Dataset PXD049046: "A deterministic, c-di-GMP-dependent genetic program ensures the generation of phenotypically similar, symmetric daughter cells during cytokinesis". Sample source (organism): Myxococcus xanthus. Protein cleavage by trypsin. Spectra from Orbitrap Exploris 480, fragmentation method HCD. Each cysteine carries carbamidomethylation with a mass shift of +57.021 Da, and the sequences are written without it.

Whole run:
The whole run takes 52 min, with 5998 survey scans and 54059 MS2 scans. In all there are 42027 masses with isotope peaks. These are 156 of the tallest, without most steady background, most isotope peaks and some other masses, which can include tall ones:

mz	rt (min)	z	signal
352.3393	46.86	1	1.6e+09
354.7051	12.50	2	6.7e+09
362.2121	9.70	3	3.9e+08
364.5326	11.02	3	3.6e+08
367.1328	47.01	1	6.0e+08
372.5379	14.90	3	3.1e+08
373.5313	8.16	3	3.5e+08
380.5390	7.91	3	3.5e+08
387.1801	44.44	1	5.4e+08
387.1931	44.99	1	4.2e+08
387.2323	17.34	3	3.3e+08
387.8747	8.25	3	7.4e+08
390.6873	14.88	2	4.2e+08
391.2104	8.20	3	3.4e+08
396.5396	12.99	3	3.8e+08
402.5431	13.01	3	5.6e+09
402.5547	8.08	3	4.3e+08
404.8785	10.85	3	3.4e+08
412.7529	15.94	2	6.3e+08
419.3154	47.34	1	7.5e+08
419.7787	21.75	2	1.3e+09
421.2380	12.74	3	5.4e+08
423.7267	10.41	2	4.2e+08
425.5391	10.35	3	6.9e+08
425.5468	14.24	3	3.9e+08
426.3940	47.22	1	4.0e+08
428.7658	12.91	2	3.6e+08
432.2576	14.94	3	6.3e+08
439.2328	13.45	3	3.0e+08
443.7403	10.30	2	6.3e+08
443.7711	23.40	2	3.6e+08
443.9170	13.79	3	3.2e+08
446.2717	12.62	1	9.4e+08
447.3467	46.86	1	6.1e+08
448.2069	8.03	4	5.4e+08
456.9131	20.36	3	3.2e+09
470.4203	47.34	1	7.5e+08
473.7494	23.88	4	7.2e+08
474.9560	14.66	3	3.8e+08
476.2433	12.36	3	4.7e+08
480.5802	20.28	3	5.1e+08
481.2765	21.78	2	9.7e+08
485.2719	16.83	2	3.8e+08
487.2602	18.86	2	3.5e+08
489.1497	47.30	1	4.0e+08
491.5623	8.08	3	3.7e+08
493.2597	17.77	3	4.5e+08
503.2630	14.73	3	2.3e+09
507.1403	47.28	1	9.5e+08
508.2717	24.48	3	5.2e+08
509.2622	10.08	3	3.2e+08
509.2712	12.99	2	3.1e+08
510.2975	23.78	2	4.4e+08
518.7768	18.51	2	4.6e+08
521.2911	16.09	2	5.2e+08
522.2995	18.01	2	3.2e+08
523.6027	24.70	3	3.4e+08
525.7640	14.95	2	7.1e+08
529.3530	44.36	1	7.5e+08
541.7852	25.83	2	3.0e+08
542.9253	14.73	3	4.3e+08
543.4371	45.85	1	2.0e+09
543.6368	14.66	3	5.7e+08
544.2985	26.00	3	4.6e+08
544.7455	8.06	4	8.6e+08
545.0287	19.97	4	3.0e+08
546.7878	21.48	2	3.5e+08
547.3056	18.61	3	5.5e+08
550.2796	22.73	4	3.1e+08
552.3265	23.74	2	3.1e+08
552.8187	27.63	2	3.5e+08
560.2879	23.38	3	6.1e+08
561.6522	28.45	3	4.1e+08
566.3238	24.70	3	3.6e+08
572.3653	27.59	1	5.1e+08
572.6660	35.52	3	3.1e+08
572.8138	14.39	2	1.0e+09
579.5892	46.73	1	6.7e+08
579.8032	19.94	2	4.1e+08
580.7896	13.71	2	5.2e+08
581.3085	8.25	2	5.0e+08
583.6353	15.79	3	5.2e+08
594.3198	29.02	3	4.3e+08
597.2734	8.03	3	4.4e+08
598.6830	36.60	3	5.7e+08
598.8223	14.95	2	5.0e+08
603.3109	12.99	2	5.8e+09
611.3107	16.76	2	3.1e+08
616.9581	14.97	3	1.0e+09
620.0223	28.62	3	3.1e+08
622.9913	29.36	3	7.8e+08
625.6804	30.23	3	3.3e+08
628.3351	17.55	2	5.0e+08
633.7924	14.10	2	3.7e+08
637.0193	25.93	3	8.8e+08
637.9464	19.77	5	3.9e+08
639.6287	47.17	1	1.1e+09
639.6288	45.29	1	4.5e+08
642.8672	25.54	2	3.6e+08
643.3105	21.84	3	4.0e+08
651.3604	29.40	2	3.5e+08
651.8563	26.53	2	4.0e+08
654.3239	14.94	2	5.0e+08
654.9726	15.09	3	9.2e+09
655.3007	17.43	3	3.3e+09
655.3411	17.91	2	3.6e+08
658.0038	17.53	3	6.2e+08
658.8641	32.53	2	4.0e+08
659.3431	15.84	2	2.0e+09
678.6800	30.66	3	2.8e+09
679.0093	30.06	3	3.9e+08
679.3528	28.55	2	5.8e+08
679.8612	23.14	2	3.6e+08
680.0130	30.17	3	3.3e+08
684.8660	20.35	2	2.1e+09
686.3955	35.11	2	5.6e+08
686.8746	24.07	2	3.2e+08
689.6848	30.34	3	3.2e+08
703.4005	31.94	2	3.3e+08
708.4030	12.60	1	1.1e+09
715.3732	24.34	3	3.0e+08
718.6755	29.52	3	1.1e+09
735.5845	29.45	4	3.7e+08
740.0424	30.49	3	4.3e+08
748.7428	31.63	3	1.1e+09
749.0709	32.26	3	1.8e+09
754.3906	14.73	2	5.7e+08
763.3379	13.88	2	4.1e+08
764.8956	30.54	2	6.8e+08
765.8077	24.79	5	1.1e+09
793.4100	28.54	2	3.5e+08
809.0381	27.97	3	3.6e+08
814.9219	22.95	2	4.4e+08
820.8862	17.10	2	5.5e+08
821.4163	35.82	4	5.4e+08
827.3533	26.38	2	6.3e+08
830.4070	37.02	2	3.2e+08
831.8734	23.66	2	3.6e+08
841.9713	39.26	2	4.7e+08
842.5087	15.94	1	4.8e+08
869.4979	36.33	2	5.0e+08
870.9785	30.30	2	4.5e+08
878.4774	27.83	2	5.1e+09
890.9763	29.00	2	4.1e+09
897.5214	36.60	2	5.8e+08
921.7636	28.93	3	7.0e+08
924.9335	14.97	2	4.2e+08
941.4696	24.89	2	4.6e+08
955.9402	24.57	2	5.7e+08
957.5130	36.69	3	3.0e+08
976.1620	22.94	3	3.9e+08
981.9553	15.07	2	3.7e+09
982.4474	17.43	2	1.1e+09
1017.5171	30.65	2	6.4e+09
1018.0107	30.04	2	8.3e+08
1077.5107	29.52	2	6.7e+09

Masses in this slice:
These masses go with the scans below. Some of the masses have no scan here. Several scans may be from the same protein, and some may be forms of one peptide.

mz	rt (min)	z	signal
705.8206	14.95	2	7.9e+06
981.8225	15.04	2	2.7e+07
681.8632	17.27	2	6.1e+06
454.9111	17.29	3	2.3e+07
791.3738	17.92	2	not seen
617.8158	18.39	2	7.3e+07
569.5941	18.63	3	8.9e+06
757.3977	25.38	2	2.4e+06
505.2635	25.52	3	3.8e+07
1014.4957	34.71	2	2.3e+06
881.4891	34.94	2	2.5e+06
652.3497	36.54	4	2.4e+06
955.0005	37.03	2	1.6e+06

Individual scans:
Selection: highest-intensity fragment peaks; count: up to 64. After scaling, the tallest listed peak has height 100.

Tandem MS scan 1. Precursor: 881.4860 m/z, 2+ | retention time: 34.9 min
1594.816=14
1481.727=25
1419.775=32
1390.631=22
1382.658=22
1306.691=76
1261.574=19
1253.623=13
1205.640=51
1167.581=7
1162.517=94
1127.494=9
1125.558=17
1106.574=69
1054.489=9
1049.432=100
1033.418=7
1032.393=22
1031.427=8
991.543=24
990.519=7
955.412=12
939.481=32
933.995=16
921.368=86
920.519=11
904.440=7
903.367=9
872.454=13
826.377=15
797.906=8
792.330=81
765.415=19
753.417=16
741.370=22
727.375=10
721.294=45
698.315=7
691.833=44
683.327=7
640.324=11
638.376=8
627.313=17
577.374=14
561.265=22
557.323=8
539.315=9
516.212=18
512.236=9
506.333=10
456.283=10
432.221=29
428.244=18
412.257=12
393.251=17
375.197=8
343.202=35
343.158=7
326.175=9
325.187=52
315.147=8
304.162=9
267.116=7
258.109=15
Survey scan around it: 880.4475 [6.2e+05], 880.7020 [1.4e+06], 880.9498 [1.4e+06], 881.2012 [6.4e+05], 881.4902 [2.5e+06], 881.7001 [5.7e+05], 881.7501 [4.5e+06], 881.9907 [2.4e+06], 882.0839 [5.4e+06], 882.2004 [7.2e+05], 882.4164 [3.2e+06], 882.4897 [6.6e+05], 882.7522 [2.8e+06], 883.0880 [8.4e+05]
Ion assignments:
1306.69 y12
1106.57 y10
325.19 b3-H2O
1205.64 y11
343.20 b3
1419.78 y13
939.48 b9-H2O
991.54 y9
765.42 y14-H2O^2
393.25 y3
753.42 b7-H2O
577.37 y5
920.52 y8
456.28 b4
506.33 y4
326.18 b3-NH3
539.32 b5-H2O
557.32 b5
1167.58 b11-H2O
Peptide candidates:
- LTQLTVDADEVALFVK (prob. 99%)
Protein: SPFH domain-containing protein (HNV28_27970, A0A4Y6CEV3)

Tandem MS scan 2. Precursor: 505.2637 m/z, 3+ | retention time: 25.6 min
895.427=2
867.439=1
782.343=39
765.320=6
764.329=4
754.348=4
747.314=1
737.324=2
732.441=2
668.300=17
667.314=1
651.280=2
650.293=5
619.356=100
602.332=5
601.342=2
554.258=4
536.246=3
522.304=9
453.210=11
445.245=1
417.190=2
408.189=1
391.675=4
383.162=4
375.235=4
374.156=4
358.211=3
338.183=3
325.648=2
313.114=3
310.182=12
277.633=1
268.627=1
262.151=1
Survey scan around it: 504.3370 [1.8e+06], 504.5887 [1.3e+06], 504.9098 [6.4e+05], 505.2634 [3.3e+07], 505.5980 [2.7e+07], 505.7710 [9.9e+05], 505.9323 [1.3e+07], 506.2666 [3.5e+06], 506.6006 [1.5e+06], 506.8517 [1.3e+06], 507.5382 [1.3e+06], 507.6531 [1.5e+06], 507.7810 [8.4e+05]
Ion assignments:
619.36 y5
782.34 b7
668.30 b6
310.18 y5^2
453.21 b4
522.30 y4
765.32 b7-NH3
602.33 y5-NH3
650.29 b6-H2O
764.33 b7-H2O
391.68 b7^2
375.24 y3
754.35 a7
383.16 b7-NH3^2
554.26 b5
358.21 y3-NH3
536.25 b5-H2O
338.18 b3
601.34 y5-H2O
895.43 b8
325.65 b6-H2O^2
732.44 y6
651.28 b6-NH3
262.15 y2
268.63 b5-H2O^2
277.63 b5^2
445.25 int. PFLS
Peptide candidates:
- HSLDTNNIPFLSR (prob. 99%)
Protein: SPFH domain-containing protein (HNV28_27970, A0A4Y6CEV3)

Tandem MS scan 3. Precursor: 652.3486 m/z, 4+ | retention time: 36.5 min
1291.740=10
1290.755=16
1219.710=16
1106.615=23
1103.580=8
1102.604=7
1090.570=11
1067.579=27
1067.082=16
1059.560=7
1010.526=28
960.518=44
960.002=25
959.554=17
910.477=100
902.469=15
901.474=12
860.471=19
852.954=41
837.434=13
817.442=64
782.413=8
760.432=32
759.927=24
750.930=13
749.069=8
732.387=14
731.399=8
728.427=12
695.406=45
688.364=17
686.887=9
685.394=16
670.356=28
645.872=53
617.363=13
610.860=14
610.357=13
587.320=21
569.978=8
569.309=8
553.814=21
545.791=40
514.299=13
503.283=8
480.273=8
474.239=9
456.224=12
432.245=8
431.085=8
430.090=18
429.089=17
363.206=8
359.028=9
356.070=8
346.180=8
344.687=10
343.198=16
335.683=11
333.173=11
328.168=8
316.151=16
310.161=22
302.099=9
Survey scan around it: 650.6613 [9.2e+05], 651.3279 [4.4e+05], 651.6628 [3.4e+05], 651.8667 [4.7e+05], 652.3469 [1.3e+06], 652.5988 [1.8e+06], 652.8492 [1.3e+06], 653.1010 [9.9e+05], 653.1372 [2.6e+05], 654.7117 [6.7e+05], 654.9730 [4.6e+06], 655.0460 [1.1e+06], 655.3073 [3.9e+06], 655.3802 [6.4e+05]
Ion assignments:
910.48 y17^2
817.44 y15^2
645.87 y12^2
695.41 y13^2
852.95 y16^2
760.43 y14^2 13C
1010.53 y19^2
670.36 b6-H2O
1067.58 y20^2 13C
960.00 y18^2
759.93 y14^2
1106.62 y10
587.32 b5
553.81 y10^2
860.47 y8
688.36 b6
959.55 y9
316.15 y3-NH3
343.20 int. LTQ
1067.08 y20^2
1290.76 y12
1219.71 y11
902.47 b8
732.39 y7
610.86 y11^2 13C
617.36 y6
750.93 y14-H2O^2
610.36 y11^2
901.47 y17-H2O^2
456.22 b4-H2O
333.17 y3
474.24 b4
686.89 y13-NH3^2
302.10 int. DAD
432.25 y4
480.27 y9^2
346.18 b3
328.17 b3-H2O
569.31 b5-H2O
Peptide candidates:
- MLTQLTVDADEVALFVKDGKVEGK (prob. 99%)
Protein: SPFH domain-containing protein (HNV28_27970, A0A4Y6CEV3)

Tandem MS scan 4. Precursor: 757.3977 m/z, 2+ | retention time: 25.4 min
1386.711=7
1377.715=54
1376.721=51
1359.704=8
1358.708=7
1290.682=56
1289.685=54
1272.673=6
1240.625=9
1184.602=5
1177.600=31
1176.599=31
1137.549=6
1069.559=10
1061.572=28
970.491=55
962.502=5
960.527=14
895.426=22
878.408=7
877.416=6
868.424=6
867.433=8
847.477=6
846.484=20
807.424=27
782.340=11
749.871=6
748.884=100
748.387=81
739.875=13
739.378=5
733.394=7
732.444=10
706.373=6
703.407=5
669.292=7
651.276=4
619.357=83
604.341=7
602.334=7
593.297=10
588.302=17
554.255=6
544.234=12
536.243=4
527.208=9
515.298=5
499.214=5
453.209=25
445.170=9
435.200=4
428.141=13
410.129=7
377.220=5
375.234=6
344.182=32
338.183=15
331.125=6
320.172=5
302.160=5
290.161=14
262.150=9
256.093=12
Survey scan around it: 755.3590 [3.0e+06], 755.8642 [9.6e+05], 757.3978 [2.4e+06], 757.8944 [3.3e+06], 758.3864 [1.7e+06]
The same neutral mass as scan 2, at another charge and at about the same time. Shared peaks include scan 2's b4, b5, b7, b8, y2, y3, y5 and y6.
Ion assignments:
748.88 p-NH3^2
619.36 y5
748.39 p-H2O^2
1290.68 y11 13C
1377.72 y12 13C
1289.69 y11
1376.72 y12
1177.60 y10 13C
1176.60 y10
1061.57 y9
453.21 b4
895.43 b8
846.48 y7
338.18 b3
960.53 y8
782.34 b7
732.44 y6
445.17 int. DTNN
262.15 y2
1359.70 y12-NH3
867.43 a8
878.41 b8-NH3
602.33 y5-NH3
1358.71 y12-H2O
877.42 b8-H2O
375.23 y3
331.13 int. DTN
554.26 b5
320.17 b3-H2O
651.28 b6-NH3
435.20 b4-H2O
536.24 b5-H2O
Peptide candidates:
- HSLDTNNIPFLSR (prob. 90%)
Protein: SPFH domain-containing protein (HNV28_27970, A0A4Y6CEV3)

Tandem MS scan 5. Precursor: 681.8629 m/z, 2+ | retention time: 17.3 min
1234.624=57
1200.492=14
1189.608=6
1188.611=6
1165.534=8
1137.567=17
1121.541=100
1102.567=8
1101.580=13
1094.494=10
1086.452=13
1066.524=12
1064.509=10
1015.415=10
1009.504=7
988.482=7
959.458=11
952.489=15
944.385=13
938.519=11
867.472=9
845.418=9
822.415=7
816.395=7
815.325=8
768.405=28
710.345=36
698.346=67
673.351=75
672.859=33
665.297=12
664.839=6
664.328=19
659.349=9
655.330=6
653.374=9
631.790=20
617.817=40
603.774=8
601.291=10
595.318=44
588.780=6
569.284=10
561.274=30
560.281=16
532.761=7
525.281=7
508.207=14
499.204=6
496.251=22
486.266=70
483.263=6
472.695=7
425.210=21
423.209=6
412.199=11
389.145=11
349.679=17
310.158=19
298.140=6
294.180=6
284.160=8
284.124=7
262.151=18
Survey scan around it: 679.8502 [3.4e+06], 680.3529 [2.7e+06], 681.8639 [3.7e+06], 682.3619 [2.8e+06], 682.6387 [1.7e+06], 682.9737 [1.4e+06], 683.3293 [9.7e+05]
Ion assignments:
1121.54 y8
673.35 p-NH3^2
1234.62 y9
595.32 y5
617.82 y9^2
710.35 y6
672.86 p-H2O^2
561.27 y8^2
768.41 b5
496.25 y4
425.21 y3
262.15 y2
1101.58 b8
938.52 b7
412.20 int. GK(+226.08)
1064.51 y7
653.37 b4
867.47 b6
532.76 y7^2
525.28 int. LGK(+226.08)
1189.61 b9 13C
1188.61 b9
Peptide candidates:
- KLGK(+226.08)DVAYSR (prob. 90%)
Protein: SPFH domain-containing protein (HNV28_27970, A0A4Y6CEV3)

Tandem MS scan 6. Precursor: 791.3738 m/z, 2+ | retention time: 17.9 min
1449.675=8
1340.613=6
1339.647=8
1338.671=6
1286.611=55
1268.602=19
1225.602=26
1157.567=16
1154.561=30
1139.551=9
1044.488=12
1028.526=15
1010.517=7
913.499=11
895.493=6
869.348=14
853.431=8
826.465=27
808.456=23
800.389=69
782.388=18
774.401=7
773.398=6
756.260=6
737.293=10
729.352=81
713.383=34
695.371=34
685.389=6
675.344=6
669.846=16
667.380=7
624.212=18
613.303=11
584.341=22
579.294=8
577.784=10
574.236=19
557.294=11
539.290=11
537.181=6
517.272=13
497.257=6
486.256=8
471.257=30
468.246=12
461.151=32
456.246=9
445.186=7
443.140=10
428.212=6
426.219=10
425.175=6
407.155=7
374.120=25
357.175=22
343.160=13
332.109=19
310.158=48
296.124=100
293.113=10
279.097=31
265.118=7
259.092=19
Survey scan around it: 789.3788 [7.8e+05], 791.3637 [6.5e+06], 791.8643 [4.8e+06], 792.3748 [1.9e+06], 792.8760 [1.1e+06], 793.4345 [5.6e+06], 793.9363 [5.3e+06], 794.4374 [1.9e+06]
Ion assignments:
296.12 y2
1286.61 b12
695.37 b7-H2O
713.38 b7
461.15 int. SDEE
279.10 y2-NH3
826.47 b8
374.12 int. DEE
808.46 b8-H2O
332.11 int. SDE
1268.60 b12-H2O
259.09 int. EE
1157.57 b11
1028.53 b10
869.35 y7
343.16 int. DAGV
468.25 b4-H2O
913.50 b9
557.29 b5
293.11 int. EY
1139.55 b11-H2O
1449.68 b13
486.26 b4
579.29 b11^2
1010.52 b10-H2O
265.12 int. EY-CO
407.16 y3-H2O
537.18 y4-NH3
895.49 b9-H2O
685.39 a7
Peptide candidates:
- ELKDAGVLSDEEYN (prob. 90%)
Protein: SPFH domain-containing protein (HNV28_27970, A0A4Y6CEV3)

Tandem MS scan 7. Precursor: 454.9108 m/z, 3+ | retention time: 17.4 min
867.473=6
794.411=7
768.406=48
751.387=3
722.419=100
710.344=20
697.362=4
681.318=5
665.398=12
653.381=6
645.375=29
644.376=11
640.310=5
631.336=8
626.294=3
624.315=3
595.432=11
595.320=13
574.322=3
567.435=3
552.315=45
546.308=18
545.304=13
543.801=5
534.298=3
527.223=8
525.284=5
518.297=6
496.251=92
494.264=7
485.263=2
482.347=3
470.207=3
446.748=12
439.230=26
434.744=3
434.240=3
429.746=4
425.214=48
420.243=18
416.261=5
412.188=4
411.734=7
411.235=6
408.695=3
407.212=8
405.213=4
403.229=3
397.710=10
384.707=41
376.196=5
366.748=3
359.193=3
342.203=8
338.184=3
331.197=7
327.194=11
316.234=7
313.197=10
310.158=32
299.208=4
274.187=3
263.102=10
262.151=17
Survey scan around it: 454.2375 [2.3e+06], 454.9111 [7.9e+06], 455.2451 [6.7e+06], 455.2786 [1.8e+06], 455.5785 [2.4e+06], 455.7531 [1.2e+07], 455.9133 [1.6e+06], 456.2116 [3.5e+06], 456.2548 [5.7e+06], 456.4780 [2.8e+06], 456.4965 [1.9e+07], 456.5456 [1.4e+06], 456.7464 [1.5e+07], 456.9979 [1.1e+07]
Same neutral mass as scan 5, in a different charge state and at about the same time. Shared peaks include that scan's b4, b5, b6, y2, y3, y4, y5 and y6.
Ion assignments:
496.25 y4
425.21 y3
768.41 b5
384.71 b5^2
710.34 y6
262.15 y2
595.32 y5
327.19 b4^2
867.47 b6
653.38 b4
376.20 b5-NH3^2
525.28 int. LGK(+226.08)
640.31 int. LGK(+226.08)D
299.21 b3
434.24 b6^2
751.39 b5-NH3
626.29 int. GK(+226.08)DV
Peptide candidates:
- KLGK(+226.08)DVAYSR (prob. 55%)
- K(+226.08)LGKDVAYSR (prob. 35%)
Positional isomers that this scan does not fully resolve.
Protein: SPFH domain-containing protein (HNV28_27970, A0A4Y6CEV3)

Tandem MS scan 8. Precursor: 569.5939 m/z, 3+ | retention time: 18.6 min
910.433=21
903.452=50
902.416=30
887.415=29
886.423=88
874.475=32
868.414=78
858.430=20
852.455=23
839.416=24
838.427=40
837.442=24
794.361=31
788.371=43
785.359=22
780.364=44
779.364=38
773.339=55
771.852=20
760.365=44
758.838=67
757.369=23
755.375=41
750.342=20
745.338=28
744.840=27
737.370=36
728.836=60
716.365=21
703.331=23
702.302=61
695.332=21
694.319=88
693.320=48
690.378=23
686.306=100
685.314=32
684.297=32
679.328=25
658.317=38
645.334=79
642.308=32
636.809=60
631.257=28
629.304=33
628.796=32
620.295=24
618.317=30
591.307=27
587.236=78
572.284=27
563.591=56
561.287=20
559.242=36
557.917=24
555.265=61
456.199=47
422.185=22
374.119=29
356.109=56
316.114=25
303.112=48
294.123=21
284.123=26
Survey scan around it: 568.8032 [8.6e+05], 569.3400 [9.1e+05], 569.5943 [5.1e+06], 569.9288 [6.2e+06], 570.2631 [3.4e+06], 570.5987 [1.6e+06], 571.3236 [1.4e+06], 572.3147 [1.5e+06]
Ion assignments:
686.31 b6
694.32 b12^2
886.42 b8
868.41 b8-H2O
587.24 b5
758.84 b13^2
636.81 b11^2
563.59 p-H2O^3
356.11 int. EED-H2O
773.34 b7
303.11 b3
456.20 int. GNFH
788.37 y14^2
779.36 y14-H2O^2
658.32 a6
559.24 a5
629.30 y11^2
685.31 b12-H2O^2
794.36 b14^2
374.12 int. EED
572.28 b10^2
316.11 int. DEA
620.30 y11-H2O^2
785.36 b14-H2O^2
294.12 b5^2
858.43 a8
Peptide candidates:
- MGNFHVSIKEEDEAT (prob. 99%)
Protein: SPFH domain-containing protein (HNV28_27970, A0A4Y6CEV3)

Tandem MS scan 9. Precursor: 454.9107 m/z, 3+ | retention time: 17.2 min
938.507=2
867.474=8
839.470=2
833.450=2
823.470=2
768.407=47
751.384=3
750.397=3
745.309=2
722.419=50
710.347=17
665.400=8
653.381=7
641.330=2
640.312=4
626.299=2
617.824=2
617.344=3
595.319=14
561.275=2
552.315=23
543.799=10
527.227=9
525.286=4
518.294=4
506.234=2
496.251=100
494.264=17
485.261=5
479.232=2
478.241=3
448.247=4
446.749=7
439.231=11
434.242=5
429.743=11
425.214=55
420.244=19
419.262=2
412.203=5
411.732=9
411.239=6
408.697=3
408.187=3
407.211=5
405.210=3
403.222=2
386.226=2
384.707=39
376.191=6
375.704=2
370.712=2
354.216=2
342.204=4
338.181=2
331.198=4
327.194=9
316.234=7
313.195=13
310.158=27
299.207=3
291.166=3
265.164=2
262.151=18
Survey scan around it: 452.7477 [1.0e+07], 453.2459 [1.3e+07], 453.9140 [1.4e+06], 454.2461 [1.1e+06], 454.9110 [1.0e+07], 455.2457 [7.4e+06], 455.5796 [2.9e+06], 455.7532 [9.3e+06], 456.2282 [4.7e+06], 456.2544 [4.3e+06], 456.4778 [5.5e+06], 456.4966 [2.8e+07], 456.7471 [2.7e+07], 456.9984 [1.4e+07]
The same neutral mass as scan 5, in a different charge state and at about the same time. Recurring here: scan 5's b6, b7, y2, y3, y4, y5, y6 and y8^2.
Ion assignments:
496.25 y4
425.21 y3
768.41 b5
384.71 b5^2
262.15 y2
710.35 y6
595.32 y5
527.23 int. GK(+226.08)D
327.19 b4^2
867.47 b6
653.38 b4
376.19 b5-NH3^2
412.20 int. GK(+226.08)
434.24 b6^2
640.31 int. LGK(+226.08)D
525.29 int. LGK(+226.08)
299.21 b3
751.38 b5-NH3
408.19 y3-NH3
750.40 b5-H2O
478.24 y4-H2O
626.30 int. GK(+226.08)DV
938.51 b7
375.70 b5-H2O^2
561.28 y8^2
Peptide candidates:
- KLGK(+226.08)DVAYSR (prob. 80%)
- K(+226.08)LGKDVAYSR (prob. 10%)
Positional isomers that this scan does not fully resolve.
Protein: SPFH domain-containing protein (HNV28_27970, A0A4Y6CEV3)

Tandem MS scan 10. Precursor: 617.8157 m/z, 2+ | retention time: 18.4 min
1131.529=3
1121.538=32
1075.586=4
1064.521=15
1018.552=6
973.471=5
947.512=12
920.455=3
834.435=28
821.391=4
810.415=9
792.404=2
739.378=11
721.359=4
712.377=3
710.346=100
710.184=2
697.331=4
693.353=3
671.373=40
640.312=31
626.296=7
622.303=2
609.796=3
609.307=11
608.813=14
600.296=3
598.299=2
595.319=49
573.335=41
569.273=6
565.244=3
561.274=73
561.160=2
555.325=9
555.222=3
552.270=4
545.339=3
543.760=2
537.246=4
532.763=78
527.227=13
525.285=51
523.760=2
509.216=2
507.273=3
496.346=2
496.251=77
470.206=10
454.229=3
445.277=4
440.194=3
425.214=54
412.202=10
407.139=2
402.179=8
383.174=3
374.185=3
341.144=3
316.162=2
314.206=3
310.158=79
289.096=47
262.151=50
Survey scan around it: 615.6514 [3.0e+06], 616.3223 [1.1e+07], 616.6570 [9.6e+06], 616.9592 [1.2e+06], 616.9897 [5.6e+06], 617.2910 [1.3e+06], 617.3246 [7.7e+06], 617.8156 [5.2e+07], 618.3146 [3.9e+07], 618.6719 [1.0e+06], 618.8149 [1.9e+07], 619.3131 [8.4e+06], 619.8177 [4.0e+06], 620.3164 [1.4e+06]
Compared with scan 5, the neutral mass is about 128.09 Da lighter. The peaks in common include scan 5's y3, y4, y5, y6, y7, y7^2, y8 and y8^2. Moved by the same mass: that scan's b4 to 525.29 (b3 here), b5 to 640.31 (b4 here), b6 to 739.38 (b5 here), b7 to 810.42 (b6 here).
Ion assignments:
710.35 y6
532.76 y7^2
496.25 y4
561.27 y8^2
425.21 y3
525.29 b3
262.15 y2
595.32 y5
1121.54 y8
640.31 b4
1064.52 y7
608.81 p-H2O^2
527.23 int. GK(+226.08)D
739.38 b5
609.31 p-NH3^2
412.20 int. GK(+226.08)
470.21 int. K(+226.08)D
810.42 b6
626.30 int. GK(+226.08)DV
569.27 int. K(+226.08)DV
552.27 y8-H2O^2
507.27 b3-H2O
622.30 b4-H2O
792.40 b6-H2O
523.76 y7-H2O^2
Peptide candidates:
- LGK(+226.08)DVAYSR (prob. 90%)
Protein: SPFH domain-containing protein (HNV28_27970, A0A4Y6CEV3)

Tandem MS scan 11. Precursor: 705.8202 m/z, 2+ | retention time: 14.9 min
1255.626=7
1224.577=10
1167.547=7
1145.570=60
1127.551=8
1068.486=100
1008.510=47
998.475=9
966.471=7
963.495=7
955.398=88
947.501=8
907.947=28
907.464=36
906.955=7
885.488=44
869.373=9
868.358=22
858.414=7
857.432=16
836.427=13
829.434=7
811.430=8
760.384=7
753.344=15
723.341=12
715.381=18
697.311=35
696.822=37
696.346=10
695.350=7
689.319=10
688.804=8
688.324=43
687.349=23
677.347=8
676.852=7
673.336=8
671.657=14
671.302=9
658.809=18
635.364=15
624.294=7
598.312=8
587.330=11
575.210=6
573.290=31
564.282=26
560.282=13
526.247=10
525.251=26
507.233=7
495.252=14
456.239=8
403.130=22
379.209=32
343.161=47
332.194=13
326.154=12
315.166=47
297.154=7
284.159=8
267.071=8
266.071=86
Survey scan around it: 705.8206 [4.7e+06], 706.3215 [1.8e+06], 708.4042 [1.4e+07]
Ion assignments:
1068.49 y9
955.40 y8
343.16 b4
315.17 y3-NH3
696.82 p-H2O^2
697.31 p-NH3^2
868.36 y7
753.34 y6
495.25 y4
332.19 y3
1224.58 y11
456.24 b5
624.29 y5
1167.55 y10
Peptide candidates:
- DAGVLSDEEYNAK (prob. 99%)
Protein: SPFH domain-containing protein (HNV28_27970, A0A4Y6CEV3)

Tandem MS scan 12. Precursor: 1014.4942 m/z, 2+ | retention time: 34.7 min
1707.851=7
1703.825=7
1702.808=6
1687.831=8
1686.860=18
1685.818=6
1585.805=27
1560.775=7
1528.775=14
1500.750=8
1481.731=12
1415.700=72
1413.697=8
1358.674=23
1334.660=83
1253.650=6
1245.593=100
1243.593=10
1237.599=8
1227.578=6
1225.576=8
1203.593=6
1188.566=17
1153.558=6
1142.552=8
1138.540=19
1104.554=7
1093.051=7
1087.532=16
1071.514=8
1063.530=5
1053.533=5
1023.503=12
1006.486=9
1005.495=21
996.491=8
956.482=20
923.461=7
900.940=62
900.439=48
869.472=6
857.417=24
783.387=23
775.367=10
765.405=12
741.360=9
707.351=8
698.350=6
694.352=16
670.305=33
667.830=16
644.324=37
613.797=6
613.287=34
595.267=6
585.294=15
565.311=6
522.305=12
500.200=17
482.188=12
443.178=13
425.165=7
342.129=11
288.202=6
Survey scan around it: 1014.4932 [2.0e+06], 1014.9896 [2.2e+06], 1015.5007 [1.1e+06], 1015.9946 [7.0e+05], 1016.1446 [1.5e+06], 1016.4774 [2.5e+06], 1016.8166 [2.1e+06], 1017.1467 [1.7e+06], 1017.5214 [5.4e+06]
Ion assignments:
1245.59 y11
1415.70 y13
613.29 b6
670.31 b7
1585.81 y15
857.42 y7
1358.67 y12
783.39 b8
1005.50 p-H2O^2
956.48 y8
1686.86 y16
1188.57 y10
500.20 b5
1087.53 y9
694.35 y6
1528.78 y14
443.18 b4
522.31 y4
482.19 b5-H2O
342.13 b3
923.46 b10-H2O
425.17 b4-H2O
288.20 y2
1153.56 b12-H2O
1227.58 y11-H2O
595.27 b6-H2O
Peptide candidates:
- DPETGLGIGTMVYGDFSIR (prob. 99%)
Protein: SPFH domain-containing protein (HNV28_27970, A0A4Y6CEV3)

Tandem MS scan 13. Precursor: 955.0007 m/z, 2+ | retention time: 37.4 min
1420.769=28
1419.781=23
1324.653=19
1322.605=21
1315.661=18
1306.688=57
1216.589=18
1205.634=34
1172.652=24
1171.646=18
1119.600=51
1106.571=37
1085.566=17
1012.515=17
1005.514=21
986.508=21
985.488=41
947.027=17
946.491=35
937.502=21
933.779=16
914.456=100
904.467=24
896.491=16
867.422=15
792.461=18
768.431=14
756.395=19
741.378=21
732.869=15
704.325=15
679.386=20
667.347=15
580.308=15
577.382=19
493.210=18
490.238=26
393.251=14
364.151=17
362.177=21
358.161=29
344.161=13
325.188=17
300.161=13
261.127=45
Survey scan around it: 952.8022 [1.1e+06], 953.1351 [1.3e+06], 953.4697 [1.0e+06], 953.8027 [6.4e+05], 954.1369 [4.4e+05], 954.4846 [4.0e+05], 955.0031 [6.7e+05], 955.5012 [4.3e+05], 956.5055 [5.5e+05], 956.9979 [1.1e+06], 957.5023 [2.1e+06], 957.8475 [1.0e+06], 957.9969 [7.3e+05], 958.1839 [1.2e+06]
Compared with scan 1, the neutral mass is about 147.03 Da heavier. Recurring here: that scan's y3, y5, y10, y11, y12 and y13. Shifted by that mass: scan 1's b3 to 490.24 (b4 here).
Ion assignments:
1306.69 y12
261.13 b2
1106.57 y10
946.49 p-NH3^2
1205.63 y11
490.24 b4
1419.78 y13
362.18 b3
577.38 y5
393.25 y3
344.16 b3-H2O
Peptide candidates:
- M(+15.99)LTQLTVDADEVALFVK (prob. 99%)
Protein: SPFH domain-containing protein (HNV28_27970, A0A4Y6CEV3)

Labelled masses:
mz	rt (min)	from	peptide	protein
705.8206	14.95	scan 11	DAGVLSDEEYNAK	SPFH domain-containing protein (A0A4Y6CEV3)
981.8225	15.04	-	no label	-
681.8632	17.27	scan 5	KLGK(+226.08)DVAYSR	SPFH domain-containing protein (A0A4Y6CEV3)
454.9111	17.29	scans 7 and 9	KLGK(+226.08)DVAYSR (site uncertain)	SPFH domain-containing protein (A0A4Y6CEV3)
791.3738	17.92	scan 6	ELKDAGVLSDEEYN	SPFH domain-containing protein (A0A4Y6CEV3)
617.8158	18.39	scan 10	LGK(+226.08)DVAYSR	SPFH domain-containing protein (A0A4Y6CEV3)
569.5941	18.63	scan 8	MGNFHVSIKEEDEAT	SPFH domain-containing protein (A0A4Y6CEV3)
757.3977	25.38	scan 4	HSLDTNNIPFLSR	SPFH domain-containing protein (A0A4Y6CEV3)
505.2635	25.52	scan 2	HSLDTNNIPFLSR	SPFH domain-containing protein (A0A4Y6CEV3)
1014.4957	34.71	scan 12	DPETGLGIGTMVYGDFSIR	SPFH domain-containing protein (A0A4Y6CEV3)
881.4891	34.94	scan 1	LTQLTVDADEVALFVK	SPFH domain-containing protein (A0A4Y6CEV3)
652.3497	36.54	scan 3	MLTQLTVDADEVALFVKDGKVEGK	SPFH domain-containing protein (A0A4Y6CEV3)
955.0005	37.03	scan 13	M(+15.99)LTQLTVDADEVALFVK	SPFH domain-containing protein (A0A4Y6CEV3)

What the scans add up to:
- Scans 1, 2, 3, 4, 5, 6, 7, 8, 9, 10, 11, 12 and 13: 10 peptides of SPFH domain-containing protein (HNV28_27970, A0A4Y6CEV3). These scans cover residues 37-60, 66-78, 115-133, 216-230, 233-242 and 326-341 of its 349 residues.